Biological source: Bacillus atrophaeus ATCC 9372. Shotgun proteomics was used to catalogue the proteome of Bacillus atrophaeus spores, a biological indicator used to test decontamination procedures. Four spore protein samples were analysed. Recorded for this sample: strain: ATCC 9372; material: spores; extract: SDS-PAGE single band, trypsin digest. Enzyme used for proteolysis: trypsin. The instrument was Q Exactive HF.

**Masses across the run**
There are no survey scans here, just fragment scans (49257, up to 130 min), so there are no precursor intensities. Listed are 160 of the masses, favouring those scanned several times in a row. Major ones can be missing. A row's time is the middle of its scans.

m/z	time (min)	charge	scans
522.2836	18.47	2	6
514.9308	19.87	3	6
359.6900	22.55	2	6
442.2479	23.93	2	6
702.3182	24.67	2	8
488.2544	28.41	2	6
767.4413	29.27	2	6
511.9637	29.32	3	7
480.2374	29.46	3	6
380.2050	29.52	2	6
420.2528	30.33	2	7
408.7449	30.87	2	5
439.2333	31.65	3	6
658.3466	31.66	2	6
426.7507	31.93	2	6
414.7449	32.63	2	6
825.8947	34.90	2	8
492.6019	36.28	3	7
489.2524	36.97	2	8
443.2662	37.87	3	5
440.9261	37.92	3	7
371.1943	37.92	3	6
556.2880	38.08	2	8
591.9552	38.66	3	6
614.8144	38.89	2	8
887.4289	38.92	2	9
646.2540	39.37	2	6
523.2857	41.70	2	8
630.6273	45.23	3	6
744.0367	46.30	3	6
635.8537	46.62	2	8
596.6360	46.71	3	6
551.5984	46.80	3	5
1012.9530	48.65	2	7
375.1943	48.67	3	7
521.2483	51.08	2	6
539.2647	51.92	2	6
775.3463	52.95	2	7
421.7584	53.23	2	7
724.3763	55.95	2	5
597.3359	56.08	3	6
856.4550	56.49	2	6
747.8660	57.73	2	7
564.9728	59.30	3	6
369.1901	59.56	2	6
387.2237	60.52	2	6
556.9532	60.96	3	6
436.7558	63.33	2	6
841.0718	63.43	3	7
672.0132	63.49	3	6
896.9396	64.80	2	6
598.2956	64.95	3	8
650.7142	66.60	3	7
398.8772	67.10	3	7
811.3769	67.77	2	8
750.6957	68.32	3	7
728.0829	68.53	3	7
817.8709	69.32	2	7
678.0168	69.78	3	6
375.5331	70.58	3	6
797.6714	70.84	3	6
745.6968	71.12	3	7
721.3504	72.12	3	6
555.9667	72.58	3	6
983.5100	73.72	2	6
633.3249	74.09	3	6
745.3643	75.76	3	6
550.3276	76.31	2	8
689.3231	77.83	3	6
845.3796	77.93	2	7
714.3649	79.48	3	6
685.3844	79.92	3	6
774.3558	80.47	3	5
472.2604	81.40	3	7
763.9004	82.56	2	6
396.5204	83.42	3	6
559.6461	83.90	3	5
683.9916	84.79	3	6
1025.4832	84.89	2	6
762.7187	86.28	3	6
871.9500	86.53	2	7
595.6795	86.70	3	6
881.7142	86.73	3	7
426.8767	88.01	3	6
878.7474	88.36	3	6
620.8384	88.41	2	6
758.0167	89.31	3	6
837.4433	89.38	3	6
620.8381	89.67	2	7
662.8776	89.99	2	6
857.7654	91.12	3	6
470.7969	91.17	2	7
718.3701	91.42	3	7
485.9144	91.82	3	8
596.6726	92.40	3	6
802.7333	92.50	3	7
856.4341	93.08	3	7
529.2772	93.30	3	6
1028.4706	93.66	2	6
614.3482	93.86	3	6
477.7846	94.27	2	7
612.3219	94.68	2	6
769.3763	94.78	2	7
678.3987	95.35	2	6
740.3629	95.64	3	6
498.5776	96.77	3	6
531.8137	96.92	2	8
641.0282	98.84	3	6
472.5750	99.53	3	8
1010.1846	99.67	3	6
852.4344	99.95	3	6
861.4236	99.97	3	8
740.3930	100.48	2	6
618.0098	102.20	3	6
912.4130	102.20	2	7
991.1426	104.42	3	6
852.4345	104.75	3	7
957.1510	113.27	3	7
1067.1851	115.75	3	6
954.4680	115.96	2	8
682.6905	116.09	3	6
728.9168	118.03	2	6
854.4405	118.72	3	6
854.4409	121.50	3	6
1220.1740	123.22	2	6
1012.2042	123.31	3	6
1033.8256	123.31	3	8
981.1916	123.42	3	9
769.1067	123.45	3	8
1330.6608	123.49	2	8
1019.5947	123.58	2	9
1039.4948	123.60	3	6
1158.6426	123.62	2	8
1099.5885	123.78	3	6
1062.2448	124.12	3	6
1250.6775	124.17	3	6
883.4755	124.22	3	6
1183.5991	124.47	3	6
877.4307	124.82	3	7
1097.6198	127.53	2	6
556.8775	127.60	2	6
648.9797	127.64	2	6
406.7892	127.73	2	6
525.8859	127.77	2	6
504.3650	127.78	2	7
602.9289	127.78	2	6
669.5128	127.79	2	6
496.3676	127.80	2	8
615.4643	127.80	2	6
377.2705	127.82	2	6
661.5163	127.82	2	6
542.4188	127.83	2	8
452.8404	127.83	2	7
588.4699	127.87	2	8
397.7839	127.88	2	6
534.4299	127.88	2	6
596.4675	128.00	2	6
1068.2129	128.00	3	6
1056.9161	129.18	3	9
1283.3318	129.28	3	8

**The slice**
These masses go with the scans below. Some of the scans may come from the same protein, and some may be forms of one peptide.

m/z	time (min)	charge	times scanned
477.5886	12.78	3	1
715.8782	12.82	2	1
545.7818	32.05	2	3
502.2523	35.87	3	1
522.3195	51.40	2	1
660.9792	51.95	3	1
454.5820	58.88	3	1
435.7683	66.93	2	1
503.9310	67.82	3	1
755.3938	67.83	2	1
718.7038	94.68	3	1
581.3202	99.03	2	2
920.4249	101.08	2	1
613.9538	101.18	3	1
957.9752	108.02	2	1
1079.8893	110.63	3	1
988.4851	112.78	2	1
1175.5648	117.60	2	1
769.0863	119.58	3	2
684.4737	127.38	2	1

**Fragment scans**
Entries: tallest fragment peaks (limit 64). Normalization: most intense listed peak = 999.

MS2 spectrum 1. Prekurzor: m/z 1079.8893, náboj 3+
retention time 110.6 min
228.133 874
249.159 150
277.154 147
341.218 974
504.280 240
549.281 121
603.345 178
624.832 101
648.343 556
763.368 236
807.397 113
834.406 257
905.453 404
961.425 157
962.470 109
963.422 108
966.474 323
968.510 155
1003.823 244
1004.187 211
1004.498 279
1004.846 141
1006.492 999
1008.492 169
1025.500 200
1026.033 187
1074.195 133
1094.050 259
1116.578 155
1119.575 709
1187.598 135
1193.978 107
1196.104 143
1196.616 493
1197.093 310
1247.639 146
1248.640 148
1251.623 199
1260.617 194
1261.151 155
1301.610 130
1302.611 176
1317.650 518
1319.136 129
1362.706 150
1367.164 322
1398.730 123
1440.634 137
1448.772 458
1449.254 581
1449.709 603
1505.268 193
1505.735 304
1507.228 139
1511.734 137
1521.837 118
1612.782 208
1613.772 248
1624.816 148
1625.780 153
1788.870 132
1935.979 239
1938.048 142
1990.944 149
Likeliest peptide: NILYVDQGFHNPLLYSDKITAADVSWTR at M+1
Confidence: 0.99
What each peak is: b2 = 228.133, internal LY-CO = 249.159, internal LY = 277.154, b3 = 341.218, b4 = 504.280, y4 = 549.281, b5 = 603.345, y5 = 648.343, y6 = 763.368, y7 = 834.406, y8 = 905.453, y17 2+ = 968.510, y9 = 1006.492, y19 2+ = 1094.050, y10 = 1119.575, b10 = 1187.598, y21 2+ = 1196.104, y22-NH3 2+ = 1251.623, b11 = 1301.610, b11 isotope = 1302.611, y23 2+ = 1317.650, y12 = 1362.706, y24 2+ = 1367.164, y13 = 1449.709, y26 2+ = 1505.268, b13 = 1511.734, y14 = 1612.782, y14 isotope = 1613.772, b14 = 1624.816, y17 = 1935.979

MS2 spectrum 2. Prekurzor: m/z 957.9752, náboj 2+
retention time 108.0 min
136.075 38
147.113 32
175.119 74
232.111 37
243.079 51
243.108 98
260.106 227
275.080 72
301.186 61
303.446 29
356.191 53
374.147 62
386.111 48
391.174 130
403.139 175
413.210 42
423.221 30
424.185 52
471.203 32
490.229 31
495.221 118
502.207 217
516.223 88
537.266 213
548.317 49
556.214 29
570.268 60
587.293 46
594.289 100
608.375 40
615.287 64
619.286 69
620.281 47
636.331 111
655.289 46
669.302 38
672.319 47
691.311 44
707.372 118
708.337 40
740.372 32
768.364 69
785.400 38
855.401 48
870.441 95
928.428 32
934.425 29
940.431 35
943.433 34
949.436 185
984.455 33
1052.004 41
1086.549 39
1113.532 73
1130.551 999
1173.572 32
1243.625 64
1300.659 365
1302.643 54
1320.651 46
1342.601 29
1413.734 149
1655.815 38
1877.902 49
Likeliest peptide: VC[+57.0215]NQIGIPYYAVNFEK
Confidence: 0.99
What each peak is: Y immonium = 136.075, y1 = 147.113, a2 = 232.111, internal NQ = 243.108, b2 = 260.106, internal C[+57.0215]N = 275.080, internal NQI = 356.191, b3 = 374.147, internal C[+57.0215]NQ = 403.139, y3 = 423.221, internal PYY = 424.185, internal VNFE = 490.229, internal PYYA = 495.221, b4 = 502.207, internal C[+57.0215]NQI = 516.223, y4 = 537.266, a5 = 587.293, internal PYYAV = 594.289, b5 = 615.287, y5 = 636.331, b6-NH3 = 655.289, b6 = 672.319, y6 = 707.372, internal PYYAVN = 708.337, b7-NH3 = 768.364, b7 = 785.400, y7 = 870.441, y9-NH3 = 1113.532, y9 = 1130.551, y10 = 1243.625, y11 = 1300.659, y12 = 1413.734, y14 = 1655.815

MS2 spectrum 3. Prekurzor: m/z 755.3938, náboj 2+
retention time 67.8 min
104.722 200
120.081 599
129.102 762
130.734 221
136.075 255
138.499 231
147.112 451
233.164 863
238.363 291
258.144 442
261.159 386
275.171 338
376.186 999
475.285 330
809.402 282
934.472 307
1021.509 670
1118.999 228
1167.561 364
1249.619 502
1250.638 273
Likeliest peptide: FLDLSKDSESIQK
Confidence: 0.99
What each peak is: F immonium = 120.081, y1-H2O = 129.102, y1 = 147.112, a2 = 233.164, y2-NH3 = 258.144, b2 = 261.159, y2 = 275.171, b3 = 376.186, y4 = 475.285, y8 = 934.472, y9 = 1021.509, y11 = 1249.619

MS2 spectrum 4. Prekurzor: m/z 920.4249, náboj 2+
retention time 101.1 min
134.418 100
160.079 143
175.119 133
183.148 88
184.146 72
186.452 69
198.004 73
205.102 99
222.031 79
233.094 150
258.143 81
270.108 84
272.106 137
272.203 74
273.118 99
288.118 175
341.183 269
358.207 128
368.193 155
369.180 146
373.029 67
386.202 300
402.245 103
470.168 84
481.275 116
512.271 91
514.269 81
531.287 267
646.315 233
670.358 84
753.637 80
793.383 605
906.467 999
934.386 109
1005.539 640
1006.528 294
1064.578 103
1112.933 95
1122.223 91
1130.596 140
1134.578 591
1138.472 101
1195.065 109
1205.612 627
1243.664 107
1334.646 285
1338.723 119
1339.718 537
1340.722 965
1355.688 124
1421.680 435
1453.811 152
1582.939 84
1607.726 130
Likeliest peptide: MTGESEAEVIFDEQVR
Confidence: 0.99
What each peak is: y1 = 175.119, a2 = 205.102, b2 = 233.094, internal TGE-H2O = 270.108, b3-H2O = 272.106, internal TGE = 288.118, y3 = 402.245, y4 = 531.287, y5 = 646.315, y6 = 793.383, y7 = 906.467, b9 = 934.386, y8 = 1005.539, y9 = 1134.578, y10 = 1205.612, y11 = 1334.646, y12 = 1421.680

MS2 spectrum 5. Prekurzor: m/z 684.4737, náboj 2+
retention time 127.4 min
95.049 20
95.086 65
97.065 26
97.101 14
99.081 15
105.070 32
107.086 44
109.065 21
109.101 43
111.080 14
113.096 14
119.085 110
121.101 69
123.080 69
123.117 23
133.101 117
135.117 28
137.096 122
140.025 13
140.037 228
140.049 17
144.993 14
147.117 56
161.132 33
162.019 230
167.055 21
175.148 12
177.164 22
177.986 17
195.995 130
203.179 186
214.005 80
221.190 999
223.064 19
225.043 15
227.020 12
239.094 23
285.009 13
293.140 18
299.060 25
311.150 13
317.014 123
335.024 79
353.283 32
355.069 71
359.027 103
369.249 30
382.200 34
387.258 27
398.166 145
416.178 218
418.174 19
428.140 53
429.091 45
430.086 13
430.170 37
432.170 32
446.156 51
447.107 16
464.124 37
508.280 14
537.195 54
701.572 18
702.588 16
Likeliest peptide: unknown

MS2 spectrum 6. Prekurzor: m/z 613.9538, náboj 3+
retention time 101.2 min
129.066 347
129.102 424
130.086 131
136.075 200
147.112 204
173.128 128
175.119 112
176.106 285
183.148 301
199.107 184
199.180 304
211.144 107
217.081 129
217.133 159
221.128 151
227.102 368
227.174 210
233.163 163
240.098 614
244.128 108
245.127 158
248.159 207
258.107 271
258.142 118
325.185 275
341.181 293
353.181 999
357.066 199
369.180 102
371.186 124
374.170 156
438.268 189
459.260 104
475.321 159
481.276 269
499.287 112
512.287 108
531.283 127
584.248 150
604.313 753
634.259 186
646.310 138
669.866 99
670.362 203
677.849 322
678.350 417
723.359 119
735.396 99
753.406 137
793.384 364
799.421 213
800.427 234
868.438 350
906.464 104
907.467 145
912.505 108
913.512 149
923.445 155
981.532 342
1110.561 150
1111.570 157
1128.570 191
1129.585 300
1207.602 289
Same neutral mass as scan 4, at another charge and at about the same time. The peaks in common include scan 4's y1, y4, y5, y6 and y7.
Likeliest peptide: MTGESEAEVIFDEQVR
Confidence: 0.90
What each peak is: y1 = 175.119, y4 = 531.283, y5 = 646.310, y6 = 793.384, y7 = 906.464
Likely also present: EQLIFPEIDYDKVTK, 3+, precursor 613.33. Ions: y1 = 147.112, y2 = 248.159, b2 = 258.107, y4 = 475.321, y6 = 753.406, y7 = 868.438, y9 = 1110.561

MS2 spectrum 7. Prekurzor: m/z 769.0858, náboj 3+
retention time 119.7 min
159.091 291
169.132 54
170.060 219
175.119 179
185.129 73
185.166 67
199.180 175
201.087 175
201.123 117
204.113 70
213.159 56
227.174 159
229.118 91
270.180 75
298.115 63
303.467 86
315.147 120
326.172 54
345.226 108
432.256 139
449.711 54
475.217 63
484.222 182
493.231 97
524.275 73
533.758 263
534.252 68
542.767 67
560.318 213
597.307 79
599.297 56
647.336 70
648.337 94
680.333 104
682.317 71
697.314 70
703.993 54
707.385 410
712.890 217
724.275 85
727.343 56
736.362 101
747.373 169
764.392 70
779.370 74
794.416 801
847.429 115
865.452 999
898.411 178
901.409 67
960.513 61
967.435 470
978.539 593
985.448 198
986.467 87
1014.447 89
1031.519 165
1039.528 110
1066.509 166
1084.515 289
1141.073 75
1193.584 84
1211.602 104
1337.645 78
Likeliest peptide: unidentified

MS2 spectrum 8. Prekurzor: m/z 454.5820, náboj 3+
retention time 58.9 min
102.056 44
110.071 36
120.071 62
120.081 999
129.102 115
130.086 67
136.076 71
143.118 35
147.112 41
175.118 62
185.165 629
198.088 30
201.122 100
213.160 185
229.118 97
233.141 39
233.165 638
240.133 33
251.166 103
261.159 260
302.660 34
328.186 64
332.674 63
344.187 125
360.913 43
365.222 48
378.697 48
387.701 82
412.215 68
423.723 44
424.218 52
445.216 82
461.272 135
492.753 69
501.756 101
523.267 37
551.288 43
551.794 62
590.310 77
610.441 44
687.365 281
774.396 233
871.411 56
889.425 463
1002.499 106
Likeliest peptide: FLVIDSPEGKEK
Confidence: 0.99
What each peak is: E immonium = 102.056, F immonium = 120.081, y1-H2O = 129.102, y1-NH3 = 130.086, y1 = 147.112, internal LV-CO = 185.165, internal ID-CO = 201.122, internal LV = 213.160, internal ID = 229.118, a2 = 233.165, b2 = 261.159, internal VID = 328.186, y6 2+ = 344.187, y7-H2O 2+ = 378.697, y7 2+ = 387.701, internal PEGK = 412.215, y8 2+ = 445.216, y4 = 461.272, y9-H2O 2+ = 492.753, y9 2+ = 501.756, y10 2+ = 551.288, y5 = 590.310, y6 = 687.365, y7 = 774.396, y8-H2O = 871.411, y8 = 889.425, y9 = 1002.499

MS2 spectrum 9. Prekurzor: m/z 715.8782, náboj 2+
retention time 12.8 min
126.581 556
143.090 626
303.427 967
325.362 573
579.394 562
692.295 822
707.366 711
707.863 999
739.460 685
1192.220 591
Likeliest peptide: YRQEDHKVTVR
Confidence: 0.60
Lower-ranked matches: anything else [0.40]
What each peak is: b5 = 692.295, precursor-NH3 2+ = 707.366, precursor-NH3 2+ isotope = 707.863, y6 = 739.460

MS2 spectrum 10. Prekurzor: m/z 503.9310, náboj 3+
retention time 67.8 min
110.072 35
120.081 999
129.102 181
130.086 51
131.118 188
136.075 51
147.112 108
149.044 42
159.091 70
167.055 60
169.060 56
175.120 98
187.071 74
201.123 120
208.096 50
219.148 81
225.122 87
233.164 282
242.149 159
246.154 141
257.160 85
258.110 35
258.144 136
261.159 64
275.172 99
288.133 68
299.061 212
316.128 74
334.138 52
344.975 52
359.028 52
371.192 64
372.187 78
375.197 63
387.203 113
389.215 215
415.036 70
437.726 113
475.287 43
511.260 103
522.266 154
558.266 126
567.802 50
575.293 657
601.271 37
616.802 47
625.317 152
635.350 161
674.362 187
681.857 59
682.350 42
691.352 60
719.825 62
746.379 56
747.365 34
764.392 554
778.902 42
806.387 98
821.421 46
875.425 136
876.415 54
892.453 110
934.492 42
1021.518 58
Same neutral mass as scan 3, in a different charge state and at about the same time. Recurring here: that scan's b2, y1, y2, y4, y8 and y9.
Likeliest peptide: FLDLSKDSESIQK
Confidence: 0.99
What each peak is: F immonium = 120.081, y1-H2O = 129.102, y1-NH3 = 130.086, y1 = 147.112, a2 = 233.164, y2-H2O = 257.160, y2-NH3 = 258.144, b2 = 261.159, y2 = 275.172, y4 = 475.287, y9 2+ = 511.260, y10 2+ = 567.802, y11-NH3 2+ = 616.802, y11 2+ = 625.317, y12 2+ = 681.857, y6 = 691.352, y7 = 806.387, y8 = 934.492, y9 = 1021.518
Likely also present: IQELFEAR, 2+, precursor 503.27. Ions: y1 = 175.120, b2 = 242.149, y2 = 246.154, b3 = 371.192, y3 = 375.197, y4 = 522.266, y5 = 635.350, y6 = 764.392, y7 = 892.453

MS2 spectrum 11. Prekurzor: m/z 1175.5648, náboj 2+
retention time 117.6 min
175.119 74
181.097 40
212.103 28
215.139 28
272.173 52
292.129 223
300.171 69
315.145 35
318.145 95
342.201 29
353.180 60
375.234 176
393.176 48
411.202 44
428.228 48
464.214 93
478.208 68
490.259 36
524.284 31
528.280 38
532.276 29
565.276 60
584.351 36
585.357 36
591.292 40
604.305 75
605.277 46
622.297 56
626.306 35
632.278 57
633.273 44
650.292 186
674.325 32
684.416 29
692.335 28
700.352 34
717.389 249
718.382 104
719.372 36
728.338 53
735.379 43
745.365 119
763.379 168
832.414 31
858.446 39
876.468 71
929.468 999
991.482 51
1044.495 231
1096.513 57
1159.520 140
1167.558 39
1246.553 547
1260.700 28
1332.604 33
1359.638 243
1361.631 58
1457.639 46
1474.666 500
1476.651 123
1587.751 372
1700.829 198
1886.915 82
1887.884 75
Likeliest peptide: ATYQWLIDISDDPDLNDSLR
Confidence: 0.99
What each peak is: y1 = 175.119, internal WL-CO = 272.173, internal YQ = 292.129, internal WL = 300.171, internal QW = 315.145, b3-H2O = 318.145, internal LID = 342.201, y3 = 375.234, internal TYQ = 393.176, internal QWL = 428.228, b4 = 464.214, internal YQW = 478.208, y4 = 490.259, internal WLID = 528.280, internal YQWL = 591.292, y5 = 604.305, a5 = 622.297, b5-H2O = 632.278, b5-NH3 = 633.273, b5 = 650.292, y6 = 717.389, a6 = 735.379, b6-H2O = 745.365, b6 = 763.379, y7 = 832.414, b7-H2O = 858.446, b7 = 876.468, y8 = 929.468, b8 = 991.482, y9 = 1044.495, y10 = 1159.520, y11 = 1246.553, y12 = 1359.638, y13-NH3 = 1457.639, y13 = 1474.666, y14 = 1587.751, y15 = 1700.829, y16 = 1886.915

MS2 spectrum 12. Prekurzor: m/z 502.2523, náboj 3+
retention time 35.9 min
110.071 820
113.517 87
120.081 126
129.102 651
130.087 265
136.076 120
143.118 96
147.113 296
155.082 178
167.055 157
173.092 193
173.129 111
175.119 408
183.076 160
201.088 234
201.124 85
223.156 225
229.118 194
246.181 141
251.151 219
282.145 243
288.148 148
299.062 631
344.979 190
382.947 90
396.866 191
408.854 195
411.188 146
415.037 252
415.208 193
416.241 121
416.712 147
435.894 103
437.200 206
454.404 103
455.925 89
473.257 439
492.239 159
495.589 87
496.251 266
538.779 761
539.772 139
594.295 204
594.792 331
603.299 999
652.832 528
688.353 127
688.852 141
Likeliest peptide: EAVEMLKEERDR
Confidence: 0.99
What each peak is: a2 = 173.092, y1 = 175.119, b2-H2O = 183.076, b2 = 201.088, internal VE-CO = 201.124, internal VE = 229.118, b3-H2O = 282.145, y4 2+ = 288.148, b4-H2O = 411.188, y6 2+ = 416.712, y7 2+ = 473.257, precursor-H2O 3+ = 496.251, y8 2+ = 538.779, y9-H2O 2+ = 594.295, y9-NH3 2+ = 594.792, y9 2+ = 603.299, y10 2+ = 652.832, y11 2+ = 688.353, y11 2+ isotope = 688.852

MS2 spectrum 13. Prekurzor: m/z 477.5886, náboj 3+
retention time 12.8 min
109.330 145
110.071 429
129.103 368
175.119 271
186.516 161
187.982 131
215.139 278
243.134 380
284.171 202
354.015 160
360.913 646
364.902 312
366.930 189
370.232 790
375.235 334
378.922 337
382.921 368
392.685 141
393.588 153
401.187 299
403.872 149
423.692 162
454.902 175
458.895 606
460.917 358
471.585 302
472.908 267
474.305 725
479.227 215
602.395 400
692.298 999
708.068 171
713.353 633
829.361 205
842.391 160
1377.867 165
Likeliest peptide: YRQEDHKVTVR
Confidence: 0.99
What each peak is: H immonium = 110.071, y1 = 175.119, y6 2+ = 370.232, y3 = 375.235, precursor-H2O 3+ = 471.585, y4 = 474.305, b7 2+ = 479.227, y5 = 602.395, b5 = 692.298, b6 = 829.361

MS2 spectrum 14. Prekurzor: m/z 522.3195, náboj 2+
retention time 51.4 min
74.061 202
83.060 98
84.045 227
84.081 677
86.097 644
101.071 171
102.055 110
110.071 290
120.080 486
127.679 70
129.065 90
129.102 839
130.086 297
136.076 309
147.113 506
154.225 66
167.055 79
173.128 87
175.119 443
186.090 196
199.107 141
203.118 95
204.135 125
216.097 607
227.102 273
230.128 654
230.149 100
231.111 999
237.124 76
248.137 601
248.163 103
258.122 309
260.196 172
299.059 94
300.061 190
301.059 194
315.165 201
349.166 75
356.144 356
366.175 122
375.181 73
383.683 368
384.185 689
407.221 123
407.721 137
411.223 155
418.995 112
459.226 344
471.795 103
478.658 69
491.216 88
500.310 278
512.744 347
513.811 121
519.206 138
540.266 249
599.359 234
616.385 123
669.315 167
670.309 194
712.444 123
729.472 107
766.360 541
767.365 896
Likeliest peptide: TNVLTALRR
Confidence: 0.99
What each peak is: a1 = 74.061, L/I immonium = 86.097, y1 = 175.119, b2 = 216.097, b3 = 315.165, b4-NH3 = 411.223, y8 2+ = 471.795, precursor-NH3 2+ = 513.811, y5-NH3 = 599.359, y5 = 616.385, y6-NH3 = 712.444, y6 = 729.472

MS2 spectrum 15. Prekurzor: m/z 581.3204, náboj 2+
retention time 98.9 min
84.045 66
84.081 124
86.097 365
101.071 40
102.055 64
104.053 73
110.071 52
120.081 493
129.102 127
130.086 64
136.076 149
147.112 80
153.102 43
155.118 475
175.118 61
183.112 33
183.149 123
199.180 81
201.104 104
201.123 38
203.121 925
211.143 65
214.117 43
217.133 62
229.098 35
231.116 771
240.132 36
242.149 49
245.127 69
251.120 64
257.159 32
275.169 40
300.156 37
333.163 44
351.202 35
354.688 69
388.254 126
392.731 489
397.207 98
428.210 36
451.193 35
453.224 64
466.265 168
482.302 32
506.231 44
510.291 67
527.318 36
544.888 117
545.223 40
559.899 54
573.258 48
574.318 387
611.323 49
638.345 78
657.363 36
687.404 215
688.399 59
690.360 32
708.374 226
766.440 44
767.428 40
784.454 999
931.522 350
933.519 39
Likeliest peptide: VMFPIGELQK
Confidence: 0.99
What each peak is: E-H2O immonium = 84.045, K-NH3 immonium = 84.081, L/I immonium = 86.097, Q immonium = 101.071, E immonium = 102.055, M immonium = 104.053, F immonium = 120.081, y1-H2O = 129.102, y1-NH3 = 130.086, y1 = 147.112, internal PI-CO = 183.149, a2 = 203.121, internal PI = 211.143, internal FP-CO = 217.133, b2 = 231.116, internal LQ = 242.149, internal FP = 245.127, y2-H2O = 257.159, y2 = 275.169, internal IGE = 300.156, y3 = 388.254, y7 2+ = 392.731, internal PIGE = 397.207, internal GELQ = 428.210, y8 2+ = 466.265, internal PIGEL = 510.291, y5 = 574.318, internal PIGELQ = 638.345, y6 = 687.404, y7-H2O = 766.440, y7-NH3 = 767.428, y7 = 784.454, y8 = 931.522

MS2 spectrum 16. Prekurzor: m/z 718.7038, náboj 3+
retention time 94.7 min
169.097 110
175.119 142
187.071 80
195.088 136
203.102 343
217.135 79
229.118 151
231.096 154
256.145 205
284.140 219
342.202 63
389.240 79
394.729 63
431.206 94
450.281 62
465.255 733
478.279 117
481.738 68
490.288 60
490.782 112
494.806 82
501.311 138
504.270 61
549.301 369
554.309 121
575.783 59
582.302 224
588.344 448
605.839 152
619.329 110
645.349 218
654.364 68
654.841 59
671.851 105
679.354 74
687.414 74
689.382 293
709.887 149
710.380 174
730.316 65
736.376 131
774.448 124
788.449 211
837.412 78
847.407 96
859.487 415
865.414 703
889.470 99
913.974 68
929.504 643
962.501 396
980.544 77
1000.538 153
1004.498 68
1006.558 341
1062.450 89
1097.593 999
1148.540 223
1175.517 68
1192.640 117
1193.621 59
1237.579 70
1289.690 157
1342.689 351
Likeliest peptide: HGLGIGGSGEPWFAVGKDLEK
Confidence: 0.99
What each peak is: b2 = 195.088, y3 = 389.240, y7 2+ = 394.729, internal PWF = 431.206, a5 = 450.281, b5 = 478.279, b11 2+ = 481.738, y4 = 504.270, y11 2+ = 645.349, b8 = 679.354, y6 = 689.382, b9 = 736.376, y7 = 788.449, b10-H2O = 847.407, y8 = 859.487, b10 = 865.414, b20 2+ = 1004.498, y9 = 1006.558, b12 = 1148.540, y10 = 1192.640, y11 = 1289.690

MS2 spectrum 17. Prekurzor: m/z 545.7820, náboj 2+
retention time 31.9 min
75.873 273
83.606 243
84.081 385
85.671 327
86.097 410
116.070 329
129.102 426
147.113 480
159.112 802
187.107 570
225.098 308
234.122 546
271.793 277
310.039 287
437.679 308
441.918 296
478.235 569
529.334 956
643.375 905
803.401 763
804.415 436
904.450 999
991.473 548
Likeliest peptide: VSTC[+57.0215]NPTLAK
Confidence: 0.99
What each peak is: K-NH3 immonium = 84.081, L/I immonium = 86.097, y1-H2O = 129.102, y1 = 147.113, a2 = 159.112, b2 = 187.107, y5 = 529.334, y6 = 643.375, y7 = 803.401, y8 = 904.450, y9 = 991.473

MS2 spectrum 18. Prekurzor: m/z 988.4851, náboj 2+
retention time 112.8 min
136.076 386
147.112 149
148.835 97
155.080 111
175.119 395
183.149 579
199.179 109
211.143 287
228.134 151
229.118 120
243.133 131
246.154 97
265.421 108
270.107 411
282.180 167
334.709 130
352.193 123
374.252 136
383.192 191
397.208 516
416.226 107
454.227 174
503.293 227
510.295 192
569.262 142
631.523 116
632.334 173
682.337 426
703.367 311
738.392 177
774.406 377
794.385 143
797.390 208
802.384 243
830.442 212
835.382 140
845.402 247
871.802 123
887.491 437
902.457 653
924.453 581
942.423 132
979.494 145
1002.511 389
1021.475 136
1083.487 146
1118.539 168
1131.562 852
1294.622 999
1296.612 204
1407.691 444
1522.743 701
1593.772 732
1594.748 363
Likeliest peptide: GDPIADLYEDIAAEEKAR
Confidence: 0.99
What each peak is: Y immonium = 136.076, y1 = 175.119, internal PI-CO = 183.149, internal PI = 211.143, internal DL = 229.118, y2 = 246.154, b3 = 270.107, internal PIA = 282.180, y3 = 374.252, b4 = 383.192, internal DPIA = 397.208, b5 = 454.227, y4 = 503.293, b6 = 569.262, y5 = 632.334, b7 = 682.337, y6 = 703.367, y7 = 774.406, y14 2+ = 797.390, b8 = 845.402, y8 = 887.491, y16 2+ = 902.457, y9 = 1002.511, y10 = 1131.562, y11 = 1294.622, y12 = 1407.691, y13 = 1522.743, y14 = 1593.772

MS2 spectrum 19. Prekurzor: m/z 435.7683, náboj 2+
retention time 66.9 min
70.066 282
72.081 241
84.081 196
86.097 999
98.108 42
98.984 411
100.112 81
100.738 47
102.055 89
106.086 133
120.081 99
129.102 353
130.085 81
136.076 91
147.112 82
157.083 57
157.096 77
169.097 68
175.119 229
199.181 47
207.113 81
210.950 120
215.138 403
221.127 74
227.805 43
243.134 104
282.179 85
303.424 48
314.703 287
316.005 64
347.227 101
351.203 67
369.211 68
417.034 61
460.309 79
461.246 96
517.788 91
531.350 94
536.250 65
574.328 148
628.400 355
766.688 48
Likeliest peptide: LEPALSLK
Confidence: 0.99
What each peak is: P immonium = 70.066, K-NH3 immonium = 84.081, L/I immonium = 86.097, E immonium = 102.055, y1-H2O = 129.102, y1-NH3 = 130.085, y1 = 147.112, internal PA = 169.097, a2 = 215.138, b2 = 243.134, internal PAL = 282.179, y6 2+ = 314.703, y3 = 347.227, internal PALS = 369.211, y4 = 460.309, y5 = 531.350, y6 = 628.400

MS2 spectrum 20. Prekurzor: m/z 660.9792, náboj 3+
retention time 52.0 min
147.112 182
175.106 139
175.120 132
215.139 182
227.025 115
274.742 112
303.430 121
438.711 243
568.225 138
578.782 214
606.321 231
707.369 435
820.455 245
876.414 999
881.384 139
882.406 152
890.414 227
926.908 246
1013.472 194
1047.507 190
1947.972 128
Likeliest peptide: KTSSSAWGYHPQEFAER
Confidence: 0.90
What each peak is: y1 = 175.120, y7 2+ = 438.711, y7 = 876.414, y16 2+ = 926.908, y8 = 1013.472

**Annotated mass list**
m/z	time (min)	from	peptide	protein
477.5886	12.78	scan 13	YRQEDHKVTVR	mnmA
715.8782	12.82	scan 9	YRQEDHKVTVR (uncertain)	mnmA, if the peptide is right
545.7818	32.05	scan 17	VSTC[+57.0215]NPTLAK	Component of the inner spore coat (A0ABM5LTI7)
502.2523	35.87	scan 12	EAVEMLKEERDR	Component of the inner spore coat (A0ABM5LTI7)
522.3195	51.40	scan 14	TNVLTALRR	Metabolite permease (A0ABN3ZFZ6)
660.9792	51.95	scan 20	KTSSSAWGYHPQEFAER	YkzH (A0ABM5LV36)
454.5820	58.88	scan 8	FLVIDSPEGKEK	Dehydrogenase (A0ABM5LTB2)
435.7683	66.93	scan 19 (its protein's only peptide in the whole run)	LEPALSLK	Alanine racemase (A0ABM5LXP4) (rests on one peptide)
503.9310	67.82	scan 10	FLDLSKDSESIQK	Metabolite permease (A0ABN3ZFZ6)
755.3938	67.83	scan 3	FLDLSKDSESIQK	Metabolite permease (A0ABN3ZFZ6)
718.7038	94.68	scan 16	HGLGIGGSGEPWFAVGKDLEK	mnmA
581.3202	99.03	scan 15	VMFPIGELQK	mnmA
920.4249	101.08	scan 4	MTGESEAEVIFDEQVR	mnmA
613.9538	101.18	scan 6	MTGESEAEVIFDEQVR	mnmA
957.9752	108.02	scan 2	VC[+57.0215]NQIGIPYYAVNFEK	mnmA
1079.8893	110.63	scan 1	NILYVDQGFHNPLLYSDKITAADVSWTR at M+1	mnmA
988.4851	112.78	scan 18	GDPIADLYEDIAAEEKAR	Component of the inner spore coat (A0ABM5LTI7)
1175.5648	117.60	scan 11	ATYQWLIDISDDPDLNDSLR	Component of the inner spore coat (A0ABM5LTI7)
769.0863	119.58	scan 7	unknown	-
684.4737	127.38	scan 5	unknown	-

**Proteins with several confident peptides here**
- Scans 1, 2, 4, 6, 13, 15 and 16: 6 peptides of tRNA-specific 2-thiouridylase MnmA (mnmA, A0ABM5LZ82). These scans cover residues 63-78, 167-176, 245-293 and 310-336 of its 371 residues. Scan 9 may belong here too.
- Scans 3, 10 and 14: 2 peptides of Metabolite permease (BATR1942_12975, A0ABN3ZFZ6). These scans cover residues 239-251 and 427-435 of its 437 residues.
- Scans 11, 12, 17 and 18: 4 peptides of Component of the inner spore coat (BATR1942_01040, A0ABM5LTI7). These scans cover residues 14-23, 122-159 and 174-185 of its 189 residues.